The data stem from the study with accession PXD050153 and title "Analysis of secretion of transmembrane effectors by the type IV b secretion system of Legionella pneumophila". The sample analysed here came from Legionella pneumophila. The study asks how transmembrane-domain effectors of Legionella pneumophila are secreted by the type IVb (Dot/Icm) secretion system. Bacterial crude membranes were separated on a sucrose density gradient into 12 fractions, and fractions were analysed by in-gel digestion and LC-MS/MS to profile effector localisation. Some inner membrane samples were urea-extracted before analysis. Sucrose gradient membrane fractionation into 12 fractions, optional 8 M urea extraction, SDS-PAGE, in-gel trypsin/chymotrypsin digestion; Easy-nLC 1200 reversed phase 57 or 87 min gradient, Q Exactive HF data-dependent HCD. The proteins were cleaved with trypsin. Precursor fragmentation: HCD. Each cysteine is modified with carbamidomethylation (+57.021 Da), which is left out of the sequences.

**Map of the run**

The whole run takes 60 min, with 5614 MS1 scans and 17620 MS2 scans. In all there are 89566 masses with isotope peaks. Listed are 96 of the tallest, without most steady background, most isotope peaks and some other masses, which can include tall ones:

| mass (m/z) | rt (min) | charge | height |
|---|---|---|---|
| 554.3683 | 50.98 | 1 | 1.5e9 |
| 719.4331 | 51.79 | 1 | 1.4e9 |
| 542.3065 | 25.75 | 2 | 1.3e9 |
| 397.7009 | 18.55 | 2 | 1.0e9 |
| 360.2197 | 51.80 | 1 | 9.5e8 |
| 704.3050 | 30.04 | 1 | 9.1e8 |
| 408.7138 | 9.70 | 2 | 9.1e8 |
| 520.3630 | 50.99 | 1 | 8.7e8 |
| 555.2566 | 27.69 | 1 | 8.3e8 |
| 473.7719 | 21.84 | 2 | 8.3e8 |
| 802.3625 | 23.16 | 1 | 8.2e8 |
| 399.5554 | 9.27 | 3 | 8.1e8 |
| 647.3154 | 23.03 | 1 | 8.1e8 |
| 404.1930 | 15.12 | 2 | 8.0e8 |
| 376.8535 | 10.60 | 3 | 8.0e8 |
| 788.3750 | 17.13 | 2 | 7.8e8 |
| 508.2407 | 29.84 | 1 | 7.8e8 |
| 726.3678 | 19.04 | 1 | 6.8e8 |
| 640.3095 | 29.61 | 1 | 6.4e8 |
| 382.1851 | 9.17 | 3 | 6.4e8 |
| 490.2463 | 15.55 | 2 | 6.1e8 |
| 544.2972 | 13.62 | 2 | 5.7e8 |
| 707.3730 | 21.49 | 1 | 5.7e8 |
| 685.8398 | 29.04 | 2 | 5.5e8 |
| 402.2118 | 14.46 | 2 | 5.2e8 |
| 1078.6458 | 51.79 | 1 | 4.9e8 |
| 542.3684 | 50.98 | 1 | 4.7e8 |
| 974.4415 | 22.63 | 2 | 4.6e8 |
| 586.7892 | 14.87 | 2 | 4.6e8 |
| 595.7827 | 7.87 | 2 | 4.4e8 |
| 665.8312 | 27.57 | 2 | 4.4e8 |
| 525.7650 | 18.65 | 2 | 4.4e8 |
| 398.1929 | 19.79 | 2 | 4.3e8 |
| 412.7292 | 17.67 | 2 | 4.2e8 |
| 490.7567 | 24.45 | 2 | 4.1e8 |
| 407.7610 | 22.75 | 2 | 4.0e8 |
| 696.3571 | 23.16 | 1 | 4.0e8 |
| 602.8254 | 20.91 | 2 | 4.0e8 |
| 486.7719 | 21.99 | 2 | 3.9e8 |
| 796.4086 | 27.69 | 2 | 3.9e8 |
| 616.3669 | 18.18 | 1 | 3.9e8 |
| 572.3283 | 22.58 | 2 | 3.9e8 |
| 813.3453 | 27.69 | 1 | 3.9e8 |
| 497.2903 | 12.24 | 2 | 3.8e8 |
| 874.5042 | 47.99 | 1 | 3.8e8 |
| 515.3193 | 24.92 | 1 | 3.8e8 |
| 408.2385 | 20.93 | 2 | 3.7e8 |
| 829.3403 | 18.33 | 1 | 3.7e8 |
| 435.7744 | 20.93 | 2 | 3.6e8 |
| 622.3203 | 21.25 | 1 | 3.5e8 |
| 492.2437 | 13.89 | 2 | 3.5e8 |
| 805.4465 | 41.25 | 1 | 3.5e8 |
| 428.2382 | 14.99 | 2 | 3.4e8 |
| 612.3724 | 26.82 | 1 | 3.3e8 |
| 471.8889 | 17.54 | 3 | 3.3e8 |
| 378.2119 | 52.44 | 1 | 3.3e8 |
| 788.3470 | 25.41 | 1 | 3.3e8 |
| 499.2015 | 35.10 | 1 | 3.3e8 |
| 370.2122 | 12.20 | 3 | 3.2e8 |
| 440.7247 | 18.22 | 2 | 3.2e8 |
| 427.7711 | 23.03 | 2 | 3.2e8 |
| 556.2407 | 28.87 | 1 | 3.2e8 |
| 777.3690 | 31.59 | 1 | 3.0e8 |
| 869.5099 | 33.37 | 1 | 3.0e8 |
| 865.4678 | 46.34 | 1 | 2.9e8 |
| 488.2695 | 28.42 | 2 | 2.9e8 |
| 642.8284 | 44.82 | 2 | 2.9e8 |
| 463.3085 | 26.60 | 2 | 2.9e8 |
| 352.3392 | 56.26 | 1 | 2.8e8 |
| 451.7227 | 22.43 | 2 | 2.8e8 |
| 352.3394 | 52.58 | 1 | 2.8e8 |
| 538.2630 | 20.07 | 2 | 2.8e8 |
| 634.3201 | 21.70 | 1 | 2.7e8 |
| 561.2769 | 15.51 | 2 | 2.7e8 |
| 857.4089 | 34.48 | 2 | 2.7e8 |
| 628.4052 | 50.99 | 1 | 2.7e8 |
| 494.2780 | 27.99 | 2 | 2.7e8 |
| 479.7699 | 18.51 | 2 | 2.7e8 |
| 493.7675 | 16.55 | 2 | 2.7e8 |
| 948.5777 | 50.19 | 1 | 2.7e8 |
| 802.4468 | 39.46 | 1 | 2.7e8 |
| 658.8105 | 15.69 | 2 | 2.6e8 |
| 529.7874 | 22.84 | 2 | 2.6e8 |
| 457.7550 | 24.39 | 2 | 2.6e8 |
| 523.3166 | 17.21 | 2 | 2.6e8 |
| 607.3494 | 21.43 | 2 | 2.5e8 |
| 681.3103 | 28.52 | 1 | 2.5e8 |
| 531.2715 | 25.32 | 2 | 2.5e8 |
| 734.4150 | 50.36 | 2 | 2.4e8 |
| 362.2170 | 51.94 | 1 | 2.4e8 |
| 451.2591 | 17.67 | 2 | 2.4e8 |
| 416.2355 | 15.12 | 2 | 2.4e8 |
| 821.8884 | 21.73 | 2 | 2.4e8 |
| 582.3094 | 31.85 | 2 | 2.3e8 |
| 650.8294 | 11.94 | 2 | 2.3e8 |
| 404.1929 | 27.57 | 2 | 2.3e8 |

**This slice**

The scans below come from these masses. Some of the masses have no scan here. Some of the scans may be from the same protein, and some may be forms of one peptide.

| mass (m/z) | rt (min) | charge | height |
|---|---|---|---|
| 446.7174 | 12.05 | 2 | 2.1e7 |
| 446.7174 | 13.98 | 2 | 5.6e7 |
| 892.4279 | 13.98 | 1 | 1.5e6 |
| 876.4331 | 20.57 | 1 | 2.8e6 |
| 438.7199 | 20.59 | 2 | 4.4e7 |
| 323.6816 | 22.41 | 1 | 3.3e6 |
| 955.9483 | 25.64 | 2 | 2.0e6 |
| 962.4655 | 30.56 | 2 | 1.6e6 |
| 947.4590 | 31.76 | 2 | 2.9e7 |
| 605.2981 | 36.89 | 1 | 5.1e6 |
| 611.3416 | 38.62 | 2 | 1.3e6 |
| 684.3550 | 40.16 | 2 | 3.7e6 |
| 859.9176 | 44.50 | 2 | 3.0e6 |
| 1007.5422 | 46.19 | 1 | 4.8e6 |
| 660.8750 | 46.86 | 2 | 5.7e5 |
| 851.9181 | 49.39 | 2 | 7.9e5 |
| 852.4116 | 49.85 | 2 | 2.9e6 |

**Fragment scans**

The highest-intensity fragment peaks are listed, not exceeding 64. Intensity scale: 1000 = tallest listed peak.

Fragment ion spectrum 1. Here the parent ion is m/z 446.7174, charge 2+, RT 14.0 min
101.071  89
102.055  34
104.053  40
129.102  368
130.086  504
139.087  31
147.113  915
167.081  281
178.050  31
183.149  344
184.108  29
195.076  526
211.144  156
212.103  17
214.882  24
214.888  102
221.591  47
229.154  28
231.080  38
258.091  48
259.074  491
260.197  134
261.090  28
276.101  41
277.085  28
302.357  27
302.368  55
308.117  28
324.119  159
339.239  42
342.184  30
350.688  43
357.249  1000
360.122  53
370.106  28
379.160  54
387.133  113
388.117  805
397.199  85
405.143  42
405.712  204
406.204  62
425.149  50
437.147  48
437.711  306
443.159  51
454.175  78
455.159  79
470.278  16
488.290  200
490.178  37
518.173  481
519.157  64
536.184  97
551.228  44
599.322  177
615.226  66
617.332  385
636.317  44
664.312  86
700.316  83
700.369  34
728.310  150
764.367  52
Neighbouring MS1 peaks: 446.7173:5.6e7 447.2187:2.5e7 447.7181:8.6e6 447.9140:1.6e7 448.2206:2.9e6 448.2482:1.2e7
Peak labels:
y3+ 357.249
y1+ 147.113
b3-NH3+ 388.117
y1-NH3+ 130.086
b2-NH3+ 259.074
b4-H2O+ 518.173
y5+ 617.332
y1-H2O+ 129.102
int. PI-CO 183.149
p-H2O++ 437.711
y4+ 488.290
y5-H2O+ 599.322
int. PI 211.144
b6-H2O+ 728.310
y2+ 260.197
b3-H2O+ 387.133
b4+ 536.184
a1+ 101.071
b5-H2O+ 615.226
b4-NH3+ 519.157
y6+ 764.367
b2-H2O+ 258.091
y3-H2O+ 339.239
b3+ 405.143
b2+ 276.101
immonium M 104.053
immonium E 102.055
y6-CH4SO+ 700.369
int. MPI 342.184
int. M[Oxidation]E 277.085
int. EM 261.090
b2-CH4SO+ 212.103
y4-H2O+ 470.278
Likeliest peptide: QM[Oxidation]EMPIK (prob. 99%)
Protein: DUF945 domain-containing protein (JBJ86_08235, A0AAN5T1A0)

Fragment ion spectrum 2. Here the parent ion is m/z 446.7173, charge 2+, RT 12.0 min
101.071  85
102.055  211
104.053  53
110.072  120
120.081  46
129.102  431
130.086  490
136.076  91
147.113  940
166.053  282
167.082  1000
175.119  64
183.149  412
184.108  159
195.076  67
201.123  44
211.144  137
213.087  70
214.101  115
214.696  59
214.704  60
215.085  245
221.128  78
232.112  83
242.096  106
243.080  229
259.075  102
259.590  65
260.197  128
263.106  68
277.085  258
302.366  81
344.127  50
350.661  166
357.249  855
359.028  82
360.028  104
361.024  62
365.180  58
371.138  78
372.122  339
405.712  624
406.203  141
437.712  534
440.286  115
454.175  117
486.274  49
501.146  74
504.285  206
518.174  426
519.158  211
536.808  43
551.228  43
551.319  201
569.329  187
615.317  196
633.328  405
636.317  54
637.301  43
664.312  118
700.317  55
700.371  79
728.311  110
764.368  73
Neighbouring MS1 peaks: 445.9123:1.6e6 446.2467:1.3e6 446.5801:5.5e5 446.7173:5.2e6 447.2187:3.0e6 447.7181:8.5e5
The same precursor as scan 1, but 2 min earlier. A modification may sit on another residue here, which would move the fragments between the two sites. The peaks in common include scan 1's y1+, y2+, y3+ and y6+.
Peak labels:
y1+ 147.113
y3+ 357.249
p-H2O++ 437.712
y1-NH3+ 130.086
y1-H2O+ 129.102
b4-H2O+ 518.174
int. PI-CO 183.149
y5+ 633.328
b3-NH3+ 372.122
int. EM[Oxidation] 277.085
b2-NH3+ 243.080
immonium E 102.055
b4-NH3+ 519.158
y4+ 504.285
y5-H2O+ 615.317
y5-CH4SO+ 569.329
int. PI 211.144
y2+ 260.197
y4-CH4SO+ 440.286
b6-H2O+ 728.311
b2-H2O+ 242.096
int. EM[Oxidation]-H2O 259.075
a1+ 101.071
a2+ 232.112
y6-CH4SO+ 700.371
b3-H2O+ 371.138
y6+ 764.368
immonium M 104.053
y4-H2O+ 486.274
Likeliest peptide: QMEM[Oxidation]PIK (prob. 99%)
Protein: DUF945 domain-containing protein (JBJ86_08235, A0AAN5T1A0)

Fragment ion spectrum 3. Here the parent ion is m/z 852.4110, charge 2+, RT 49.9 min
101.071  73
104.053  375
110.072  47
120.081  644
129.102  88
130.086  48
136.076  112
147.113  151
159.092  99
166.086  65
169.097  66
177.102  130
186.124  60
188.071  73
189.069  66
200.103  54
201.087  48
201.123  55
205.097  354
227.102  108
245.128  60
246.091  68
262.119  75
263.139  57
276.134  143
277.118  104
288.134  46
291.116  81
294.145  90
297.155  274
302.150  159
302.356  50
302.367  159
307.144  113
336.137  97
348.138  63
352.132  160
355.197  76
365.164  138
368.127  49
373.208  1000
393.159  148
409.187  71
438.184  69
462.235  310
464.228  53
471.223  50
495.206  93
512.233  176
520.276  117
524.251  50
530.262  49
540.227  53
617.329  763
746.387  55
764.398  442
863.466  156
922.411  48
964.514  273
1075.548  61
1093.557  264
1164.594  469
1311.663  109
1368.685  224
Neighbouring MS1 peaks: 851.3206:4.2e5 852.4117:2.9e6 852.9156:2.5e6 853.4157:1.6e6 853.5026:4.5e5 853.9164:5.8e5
Peak labels:
y3+ 373.208
y5+ 617.329
immonium F 120.081
y10+ 1164.594
y6+ 764.398
immonium M 104.053
b2+ 205.097
y8+ 964.514
y9+ 1093.557
y12+ 1368.685
a5+ 512.233
y7+ 863.466
y1+ 147.113
b4+ 393.159
int. GFA 276.134
a4+ 365.164
a2+ 177.102
y4+ 520.276
y11+ 1311.663
int. PE 227.102
b3+ 336.137
y1-H2O+ 129.102
y3-H2O+ 355.197
int. GMG 246.091
int. GM 189.069
y9-H2O+ 1075.548
int. FP 245.128
y6-H2O+ 746.387
int. TV 201.123
b5+ 540.227
int. PFPE 471.223
b9-H2O+ 922.411
y1-NH3+ 130.086
int. AQ[Deamidated] 201.087
Likeliest peptide: FGMGFAQ[Deamidated]TVFPFPEK (prob. 99%)
Protein: DUF945 domain-containing protein (JBJ86_08235, A0AAN5T1A0)

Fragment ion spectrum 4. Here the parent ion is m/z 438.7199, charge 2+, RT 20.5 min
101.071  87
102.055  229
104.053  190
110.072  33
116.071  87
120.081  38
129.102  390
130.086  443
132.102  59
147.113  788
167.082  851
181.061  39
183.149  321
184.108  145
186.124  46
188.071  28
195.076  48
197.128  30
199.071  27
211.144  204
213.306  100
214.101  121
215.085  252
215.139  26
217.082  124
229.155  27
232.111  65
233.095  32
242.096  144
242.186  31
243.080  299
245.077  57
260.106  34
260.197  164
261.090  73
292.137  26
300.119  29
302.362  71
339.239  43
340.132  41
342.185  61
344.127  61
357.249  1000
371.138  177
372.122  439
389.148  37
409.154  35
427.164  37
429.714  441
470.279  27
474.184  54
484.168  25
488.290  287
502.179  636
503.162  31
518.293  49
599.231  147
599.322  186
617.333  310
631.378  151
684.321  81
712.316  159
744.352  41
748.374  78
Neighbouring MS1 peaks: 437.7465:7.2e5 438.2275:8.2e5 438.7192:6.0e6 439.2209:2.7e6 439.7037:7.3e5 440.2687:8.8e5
Relative to scan 2, the neutral mass is about 15.99 Da lighter. Recurring here: scan 2's y1+, y2+ and y3+. Shifted by that mass: that scan's y4+ to 488.290, y5+ to 617.333, y6+ to 748.374.
Peak labels:
y3+ 357.249
y1+ 147.113
b4-H2O+ 502.179
y1-NH3+ 130.086
p-H2O++ 429.714
b3-NH3+ 372.122
y1-H2O+ 129.102
int. PI-CO 183.149
y5+ 617.333
b2-NH3+ 243.080
y4+ 488.290
immonium E 102.055
int. PI 211.144
immonium M 104.053
y5-H2O+ 599.322
b3-H2O+ 371.138
y2+ 260.197
b6-H2O+ 712.316
b5-H2O+ 599.231
b2-H2O+ 242.096
a1+ 101.071
y6+ 748.374
int. ME 261.090
a2+ 232.111
int. MPI 342.185
y3-H2O+ 339.239
b3+ 389.148
b2+ 260.106
int. ME-CO 233.095
y2-H2O+ 242.186
b4-NH3+ 503.162
y4-H2O+ 470.279
Likeliest peptide: QMEMPIK (prob. 99%)
Protein: DUF945 domain-containing protein (JBJ86_08235, A0AAN5T1A0)

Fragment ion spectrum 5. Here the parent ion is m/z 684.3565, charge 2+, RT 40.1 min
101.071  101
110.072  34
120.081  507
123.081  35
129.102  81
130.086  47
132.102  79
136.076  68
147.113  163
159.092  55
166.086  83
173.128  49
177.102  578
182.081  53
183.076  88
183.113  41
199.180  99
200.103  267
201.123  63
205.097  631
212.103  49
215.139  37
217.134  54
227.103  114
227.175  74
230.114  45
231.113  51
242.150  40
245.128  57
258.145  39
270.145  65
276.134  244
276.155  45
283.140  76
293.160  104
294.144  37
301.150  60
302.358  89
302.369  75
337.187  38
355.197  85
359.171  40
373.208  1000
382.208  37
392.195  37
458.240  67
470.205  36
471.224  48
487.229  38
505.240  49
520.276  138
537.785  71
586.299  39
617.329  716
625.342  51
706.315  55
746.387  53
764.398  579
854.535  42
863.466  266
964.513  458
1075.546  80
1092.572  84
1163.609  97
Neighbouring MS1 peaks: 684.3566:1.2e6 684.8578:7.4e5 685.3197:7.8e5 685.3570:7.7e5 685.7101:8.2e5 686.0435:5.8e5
Against scan 3, the neutral mass is about 336.11 Da lighter. Shared peaks include scan 3's y1+, y3+, y4+, y5+, y6+, y7+ and y8+.
Peak labels:
y3+ 373.208
y5+ 617.329
b2+ 205.097
y6+ 764.398
a2+ 177.102
immonium F 120.081
y8+ 964.513
int. AQ 200.103
y7+ 863.466
b3+ 276.134
y1+ 147.113
y4+ 520.276
int. PE 227.103
immonium Q 101.071
y10+ 1163.609
y3-H2O+ 355.197
y1-H2O+ 129.102
int. AQT-H2O 283.140
y9-H2O++ 537.785
int. TV 201.123
int. AQT 301.150
int. FP 245.128
int. FP-CO 217.134
y6-H2O+ 746.387
int. QT-H2O 212.103
b5+ 505.240
int. TV-CO 173.128
int. PFPE 471.224
y1-NH3+ 130.086
y2+ 276.155
int. QT 230.114
int. TV-H2O 183.113
b6-H2O+ 586.299
y2-H2O+ 258.145
b5-H2O+ 487.229
int. FPF 392.195
Likeliest peptide: GFAQTVFPFPEK (prob. 99%)
Protein: DUF945 domain-containing protein (JBJ86_08235, A0AAN5T1A0)

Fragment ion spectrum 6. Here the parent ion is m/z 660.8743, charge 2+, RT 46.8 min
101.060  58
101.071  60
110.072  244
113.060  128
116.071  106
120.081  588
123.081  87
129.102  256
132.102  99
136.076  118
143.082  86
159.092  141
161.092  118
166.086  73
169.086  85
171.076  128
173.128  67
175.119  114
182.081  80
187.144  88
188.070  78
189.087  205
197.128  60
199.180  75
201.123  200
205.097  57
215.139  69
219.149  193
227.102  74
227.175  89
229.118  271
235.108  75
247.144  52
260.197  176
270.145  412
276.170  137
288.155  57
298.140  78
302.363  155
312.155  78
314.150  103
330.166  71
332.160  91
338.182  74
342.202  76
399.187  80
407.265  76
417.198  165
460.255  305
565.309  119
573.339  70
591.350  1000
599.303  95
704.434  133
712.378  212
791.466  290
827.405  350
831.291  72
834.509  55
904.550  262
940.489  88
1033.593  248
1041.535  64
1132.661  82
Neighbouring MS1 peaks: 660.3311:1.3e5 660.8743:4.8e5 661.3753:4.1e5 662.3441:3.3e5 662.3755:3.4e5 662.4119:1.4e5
Peak labels:
y5+ 591.350
immonium F 120.081
b3-H2O+ 270.145
int. PSFK 460.255
y7+ 791.466
int. VE 229.118
y8+ 904.550
y9+ 1033.593
b2+ 189.087
int. TV 201.123
y2+ 260.197
b4+ 417.198
int. FK 276.170
y6+ 704.434
b2-H2O+ 171.076
a2+ 161.092
int. PSF-H2O 314.150
y1+ 132.102
b6-H2O+ 599.303
int. PSF 332.160
y10+ 1132.661
b4-H2O+ 399.187
int. TVE-H2O 312.155
y3+ 407.265
int. VEL 342.202
int. SF 235.108
int. TVE 330.166
y5-H2O+ 573.339
int. TV-CO 173.128
b3+ 288.155
Likeliest peptide: STVELSIPSFKL (prob. 99%)
Protein: DUF945 domain-containing protein (JBJ86_08235, A0AAN5T1A0)

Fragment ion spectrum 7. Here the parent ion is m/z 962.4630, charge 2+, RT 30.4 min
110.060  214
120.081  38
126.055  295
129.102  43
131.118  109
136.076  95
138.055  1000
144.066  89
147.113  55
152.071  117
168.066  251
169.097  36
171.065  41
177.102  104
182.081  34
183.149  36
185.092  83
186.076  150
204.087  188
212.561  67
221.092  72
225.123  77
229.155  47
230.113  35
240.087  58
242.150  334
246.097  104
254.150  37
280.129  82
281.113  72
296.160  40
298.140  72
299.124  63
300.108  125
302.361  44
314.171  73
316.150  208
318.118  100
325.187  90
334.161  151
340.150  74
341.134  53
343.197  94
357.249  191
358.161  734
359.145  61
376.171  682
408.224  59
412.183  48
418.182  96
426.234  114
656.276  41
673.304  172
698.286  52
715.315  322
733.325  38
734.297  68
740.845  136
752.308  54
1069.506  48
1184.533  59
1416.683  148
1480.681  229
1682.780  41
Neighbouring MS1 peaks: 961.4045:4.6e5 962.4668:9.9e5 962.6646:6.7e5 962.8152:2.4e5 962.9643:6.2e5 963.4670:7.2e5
Peak labels:
b2+ 242.150
y12+ 1480.681
y3+ 357.249
y12-CH4SO+ 1416.683
y12++ 740.845
b4-H2O+ 426.234
immonium Y 136.076
b3+ 343.197
b3-H2O+ 325.187
b2-NH3+ 225.123
y9+ 1184.533
y1+ 147.113
y8+ 1069.506
y1-H2O+ 129.102
y14+ 1682.780
Likeliest peptide: LQTTPAQDYQM[Oxidation]E[Methyl]MPIK (prob. 20%); or LQTTPAQDYQME[Methyl]M[Oxidation]PIK (prob. 15%)
The peaks do not settle the modification site.
Protein: DUF945 domain-containing protein (JBJ86_08235, A0AAN5T1A0), if the peptide is right

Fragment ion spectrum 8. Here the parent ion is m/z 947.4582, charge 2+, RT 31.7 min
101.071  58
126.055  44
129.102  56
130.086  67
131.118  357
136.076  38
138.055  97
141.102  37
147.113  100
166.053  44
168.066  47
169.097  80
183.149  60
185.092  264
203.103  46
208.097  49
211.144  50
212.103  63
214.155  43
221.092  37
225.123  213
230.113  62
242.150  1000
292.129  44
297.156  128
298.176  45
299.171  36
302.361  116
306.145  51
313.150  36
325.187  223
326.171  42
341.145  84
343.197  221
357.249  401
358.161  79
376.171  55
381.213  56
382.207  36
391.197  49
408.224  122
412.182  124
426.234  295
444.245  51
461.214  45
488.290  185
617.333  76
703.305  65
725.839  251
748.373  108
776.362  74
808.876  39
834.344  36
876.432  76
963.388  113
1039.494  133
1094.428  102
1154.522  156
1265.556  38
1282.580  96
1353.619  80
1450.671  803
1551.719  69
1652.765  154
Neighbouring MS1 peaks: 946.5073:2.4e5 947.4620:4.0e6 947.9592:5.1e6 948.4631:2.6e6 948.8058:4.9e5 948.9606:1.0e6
Compared with scan 4, the neutral mass is about 1017.48 Da heavier. The peaks in common include scan 4's y1+, y3+, y4+, y5+ and y6+.
Peak labels:
b2+ 242.150
y12+ 1450.671
y3+ 357.249
b4-H2O+ 426.234
int. TT-H2O 185.092
y12++ 725.839
b3-H2O+ 325.187
b3+ 343.197
b2-NH3+ 225.123
y4+ 488.290
y9+ 1154.522
y14+ 1652.765
y8+ 1039.494
int. PAQ 297.156
int. PAQD 412.182
y6+ 748.373
y1+ 147.113
y10+ 1282.580
y11+ 1353.619
int. PA 169.097
y5+ 617.333
y7+ 876.432
y13++ 776.362
y13+ 1551.719
y1-NH3+ 130.086
int. PAQDYQ 703.305
int. QT-H2O 212.103
int. QT 230.113
int. PI-CO 183.149
immonium Q 101.071
y1-H2O+ 129.102
b4+ 444.245
int. PI 211.144
int. TT 203.103
int. YQ 292.129
a2+ 214.155
b3-NH3+ 326.171
y10-NH3+ 1265.556
immonium Y 136.076
int. PA-CO 141.102
Likeliest peptide: LQTTPAQDYQMEMPIK (prob. 99%)
Protein: DUF945 domain-containing protein (JBJ86_08235, A0AAN5T1A0)

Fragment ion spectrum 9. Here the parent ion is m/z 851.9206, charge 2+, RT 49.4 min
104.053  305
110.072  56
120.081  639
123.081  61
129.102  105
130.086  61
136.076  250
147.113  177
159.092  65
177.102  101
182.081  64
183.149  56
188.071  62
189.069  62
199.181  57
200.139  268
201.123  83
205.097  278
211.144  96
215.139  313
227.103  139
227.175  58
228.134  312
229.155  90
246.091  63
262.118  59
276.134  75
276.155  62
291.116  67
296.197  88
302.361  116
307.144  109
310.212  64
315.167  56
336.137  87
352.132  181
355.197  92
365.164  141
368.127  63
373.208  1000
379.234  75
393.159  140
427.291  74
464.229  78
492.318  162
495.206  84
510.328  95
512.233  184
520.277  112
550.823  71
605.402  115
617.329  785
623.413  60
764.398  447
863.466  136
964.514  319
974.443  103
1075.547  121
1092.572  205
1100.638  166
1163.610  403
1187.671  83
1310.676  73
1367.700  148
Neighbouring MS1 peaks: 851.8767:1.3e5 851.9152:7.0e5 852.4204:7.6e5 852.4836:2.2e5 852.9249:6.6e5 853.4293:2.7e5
Relative to scan 3, the neutral mass is about 0.98 Da lighter. Shared peaks include that scan's b4+, y1+, y3+, y4+, y5+, y6+, y7+ and y8+. Shifted by that mass: that scan's y9+ to 1092.572, y10+ to 1163.610, y11+ to 1310.676, y12+ to 1367.700.
Peak labels:
y3+ 373.208
y5+ 617.329
immonium F 120.081
y6+ 764.398
y10+ 1163.610
y8+ 964.514
immonium M 104.053
b2+ 205.097
y9+ 1092.572
y1+ 147.113
y12+ 1367.700
a4+ 365.164
b4+ 393.159
int. PE 227.103
y7+ 863.466
y9-NH3+ 1075.547
y4+ 520.277
y1-H2O+ 129.102
a2+ 177.102
y3-H2O+ 355.197
b3+ 336.137
int. TV 201.123
int. GFA 276.134
y11+ 1310.676
int. GMG 246.091
int. GM 189.069
y2+ 276.155
y1-NH3+ 130.086
Likeliest peptide: FGMGFAQTVFPFPEK (prob. 99%)
Protein: DUF945 domain-containing protein (JBJ86_08235, A0AAN5T1A0)

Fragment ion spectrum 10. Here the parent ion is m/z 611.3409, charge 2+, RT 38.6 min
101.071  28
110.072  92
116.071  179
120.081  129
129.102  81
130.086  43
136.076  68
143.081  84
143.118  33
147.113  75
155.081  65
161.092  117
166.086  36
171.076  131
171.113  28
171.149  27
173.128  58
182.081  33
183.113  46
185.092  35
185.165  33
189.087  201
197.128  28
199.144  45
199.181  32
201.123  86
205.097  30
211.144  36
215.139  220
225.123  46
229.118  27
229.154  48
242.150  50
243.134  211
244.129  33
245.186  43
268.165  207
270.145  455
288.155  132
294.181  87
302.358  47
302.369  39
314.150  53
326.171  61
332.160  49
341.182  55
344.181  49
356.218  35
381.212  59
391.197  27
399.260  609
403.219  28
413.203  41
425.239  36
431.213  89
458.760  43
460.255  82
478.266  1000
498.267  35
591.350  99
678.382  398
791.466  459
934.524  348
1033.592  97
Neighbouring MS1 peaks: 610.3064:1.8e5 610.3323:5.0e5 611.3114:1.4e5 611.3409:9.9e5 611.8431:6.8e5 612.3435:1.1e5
Relative to scan 6, this peptide measures about 99.07 Da lighter. Recurring here: that scan's b2+ and b3+. Shifted by that mass: that scan's y9+ to 934.524 (y8+ here), y10+ to 1033.592 (y9+ here).
Peak labels:
y4+ 478.266
y7+ 791.466
b3-H2O+ 270.145
y6+ 678.382
y8+ 934.524
int. VE[Methyl]-CO 215.139
int. VE[Methyl] 243.134
b2+ 189.087
b3+ 288.155
b2-H2O+ 171.076
immonium F 120.081
a2+ 161.092
y5+ 591.350
y9+ 1033.592
b4+ 431.213
y2+ 294.181
int. TV 201.123
y4-H2O+ 460.255
y1-H2O+ 129.102
y1+ 147.113
int. TVE[Methyl]-H2O 326.171
y3+ 381.212
int. TV-CO 173.128
int. PSF-H2O 314.150
int. PSF 332.160
int. TVE[Methyl] 344.181
int. VE[Methyl]-H2O 225.123
int. TV-H2O 183.113
y8-H2O++ 458.760
y1-NH3+ 130.086
b4-H2O+ 413.203
int. IP 211.144
int. PS 185.092
int. VE[Methyl]L 356.218
a4+ 403.219
Likeliest peptide: STVE[Methyl]LSIPSFK (prob. 90%)
Protein: DUF945 domain-containing protein (JBJ86_08235, A0AAN5T1A0)

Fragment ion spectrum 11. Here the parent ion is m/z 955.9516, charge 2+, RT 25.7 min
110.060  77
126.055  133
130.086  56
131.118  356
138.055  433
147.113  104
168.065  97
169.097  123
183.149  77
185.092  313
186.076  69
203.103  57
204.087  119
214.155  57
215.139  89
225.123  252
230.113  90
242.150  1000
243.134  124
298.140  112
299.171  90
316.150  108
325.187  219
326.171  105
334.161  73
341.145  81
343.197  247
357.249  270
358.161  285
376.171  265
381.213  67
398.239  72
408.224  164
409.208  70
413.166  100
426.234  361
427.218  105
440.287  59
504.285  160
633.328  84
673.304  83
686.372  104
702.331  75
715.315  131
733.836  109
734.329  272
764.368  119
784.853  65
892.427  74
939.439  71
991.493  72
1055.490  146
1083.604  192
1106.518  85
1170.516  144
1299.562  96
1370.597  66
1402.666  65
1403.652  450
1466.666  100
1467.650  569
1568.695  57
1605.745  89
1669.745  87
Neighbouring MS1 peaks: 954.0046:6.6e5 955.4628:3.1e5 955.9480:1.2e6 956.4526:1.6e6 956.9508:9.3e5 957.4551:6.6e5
Peak labels:
b2+ 242.150
y12+ 1467.650
y12-CH4SO+ 1403.652
b4-H2O+ 426.234
int. TT-H2O 185.092
y12++ 734.329
y3+ 357.249
b2-NH3+ 225.123
b3+ 343.197
b3-H2O+ 325.187
y4+ 504.285
int. PA 169.097
y6+ 764.368
b3-NH3+ 326.171
b4-NH3+ 427.218
y1+ 147.113
y10+ 1299.562
int. QT 230.113
y14-CH4SO+ 1605.745
y14+ 1669.745
y5+ 633.328
y12-CH4SO++ 702.331
y11+ 1370.597
y13++ 784.853
y4-CH4SO+ 440.287
a2+ 214.155
y13+ 1568.695
int. TT 203.103
y1-NH3+ 130.086
Likeliest peptide: LQTTPAQDYEMEM[Oxidation]PIK (prob. 99%)
Protein: DUF945 domain-containing protein (JBJ86_08235, A0AAN5T1A0) (or a close relative)

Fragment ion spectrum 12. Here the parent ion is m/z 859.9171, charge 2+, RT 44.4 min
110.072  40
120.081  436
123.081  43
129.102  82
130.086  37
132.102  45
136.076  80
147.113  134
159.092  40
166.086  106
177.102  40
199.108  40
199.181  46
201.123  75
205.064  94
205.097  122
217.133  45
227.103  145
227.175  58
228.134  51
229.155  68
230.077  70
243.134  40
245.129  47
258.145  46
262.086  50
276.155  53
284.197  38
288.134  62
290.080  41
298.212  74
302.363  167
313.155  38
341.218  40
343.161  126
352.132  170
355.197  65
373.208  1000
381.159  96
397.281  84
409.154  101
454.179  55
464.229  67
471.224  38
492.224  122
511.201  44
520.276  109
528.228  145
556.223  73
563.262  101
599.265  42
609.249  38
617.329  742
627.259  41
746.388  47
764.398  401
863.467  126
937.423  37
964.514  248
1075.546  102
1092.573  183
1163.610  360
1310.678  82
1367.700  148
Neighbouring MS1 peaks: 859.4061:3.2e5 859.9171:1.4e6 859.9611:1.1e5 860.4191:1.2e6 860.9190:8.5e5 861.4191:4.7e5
Relative to scan 9, this peptide measures about 15.99 Da heavier. Recurring here: scan 9's y5+, y6+, y7+, y8+, y9+, y10+, y11+ and y12+. Shifted by that mass: that scan's b3+ to 352.132, b4+ to 409.154.
Peak labels:
y3+ 373.208
y5+ 617.329
immonium F 120.081
y6+ 764.398
y10+ 1163.610
y8+ 964.514
y9+ 1092.573
b3+ 352.132
y12+ 1367.700
int. PE 227.103
a5+ 528.228
y1+ 147.113
y7+ 863.467
b2+ 205.097
b5-CH4SO+ 492.224
y4+ 520.276
y9-NH3+ 1075.546
b6-CH4SO+ 563.262
b4+ 409.154
a4+ 381.159
int. GM[Oxidation] 205.064
y11+ 1310.678
y1-H2O+ 129.102
int. TV 201.123
b5+ 556.223
y3-H2O+ 355.197
b3-CH4SO+ 288.134
y2+ 276.155
int. GM[Oxidation]G 262.086
y6-H2O+ 746.388
int. FP 245.129
y2-H2O+ 258.145
int. FP-CO 217.133
a6+ 599.265
b6+ 627.259
int. PE-CO 199.108
a2+ 177.102
int. PFPE 471.224
b6-H2O+ 609.249
b9-H2O+ 937.423
y1-NH3+ 130.086
Likeliest peptide: FGM[Oxidation]GFAQTVFPFPEK (prob. 99%)
Protein: DUF945 domain-containing protein (JBJ86_08235, A0AAN5T1A0)

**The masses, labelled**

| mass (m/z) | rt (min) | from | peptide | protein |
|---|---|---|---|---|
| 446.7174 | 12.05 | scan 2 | QMEM[Oxidation]PIK | DUF945 domain-containing protein (A0AAN5T1A0) |
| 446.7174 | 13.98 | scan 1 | QM[Oxidation]EMPIK | DUF945 domain-containing protein (A0AAN5T1A0) |
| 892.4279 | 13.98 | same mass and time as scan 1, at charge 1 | QM[Oxidation]EMPIK | DUF945 domain-containing protein (A0AAN5T1A0) |
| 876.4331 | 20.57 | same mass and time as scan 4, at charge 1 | QMEMPIK | DUF945 domain-containing protein (A0AAN5T1A0) |
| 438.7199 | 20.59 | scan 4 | QMEMPIK | DUF945 domain-containing protein (A0AAN5T1A0) |
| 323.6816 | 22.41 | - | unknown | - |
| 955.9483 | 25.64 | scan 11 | LQTTPAQDYEMEM[Oxidation]PIK | DUF945 domain-containing protein (A0AAN5T1A0) (or a close relative) |
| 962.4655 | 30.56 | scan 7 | LQTTPAQDYQM[Oxidation]E[Methyl]MPIK (only a guess) | DUF945 domain-containing protein (A0AAN5T1A0), if the peptide is right |
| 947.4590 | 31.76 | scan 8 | LQTTPAQDYQMEMPIK | DUF945 domain-containing protein (A0AAN5T1A0) |
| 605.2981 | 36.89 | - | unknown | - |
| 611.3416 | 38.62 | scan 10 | STVE[Methyl]LSIPSFK | DUF945 domain-containing protein (A0AAN5T1A0) |
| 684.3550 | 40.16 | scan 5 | GFAQTVFPFPEK | DUF945 domain-containing protein (A0AAN5T1A0) |
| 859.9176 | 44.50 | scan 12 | FGM[Oxidation]GFAQTVFPFPEK | DUF945 domain-containing protein (A0AAN5T1A0) |
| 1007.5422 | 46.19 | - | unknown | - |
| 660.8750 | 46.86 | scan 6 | STVELSIPSFKL | DUF945 domain-containing protein (A0AAN5T1A0) |
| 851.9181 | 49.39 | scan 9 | FGMGFAQTVFPFPEK | DUF945 domain-containing protein (A0AAN5T1A0) |
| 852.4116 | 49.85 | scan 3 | FGMGFAQ[Deamidated]TVFPFPEK | DUF945 domain-containing protein (A0AAN5T1A0) |

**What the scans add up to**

- Scans 1, 2, 3, 4, 5, 6, 8, 9, 10, 11 and 12: 7 peptides of DUF945 domain-containing protein (JBJ86_08235, A0AAN5T1A0). These scans cover residues 88-103, 118-132 and 162-173 of its 494 residues. 1 of the peptides could also come from a close relative. Scan 7 may belong here too.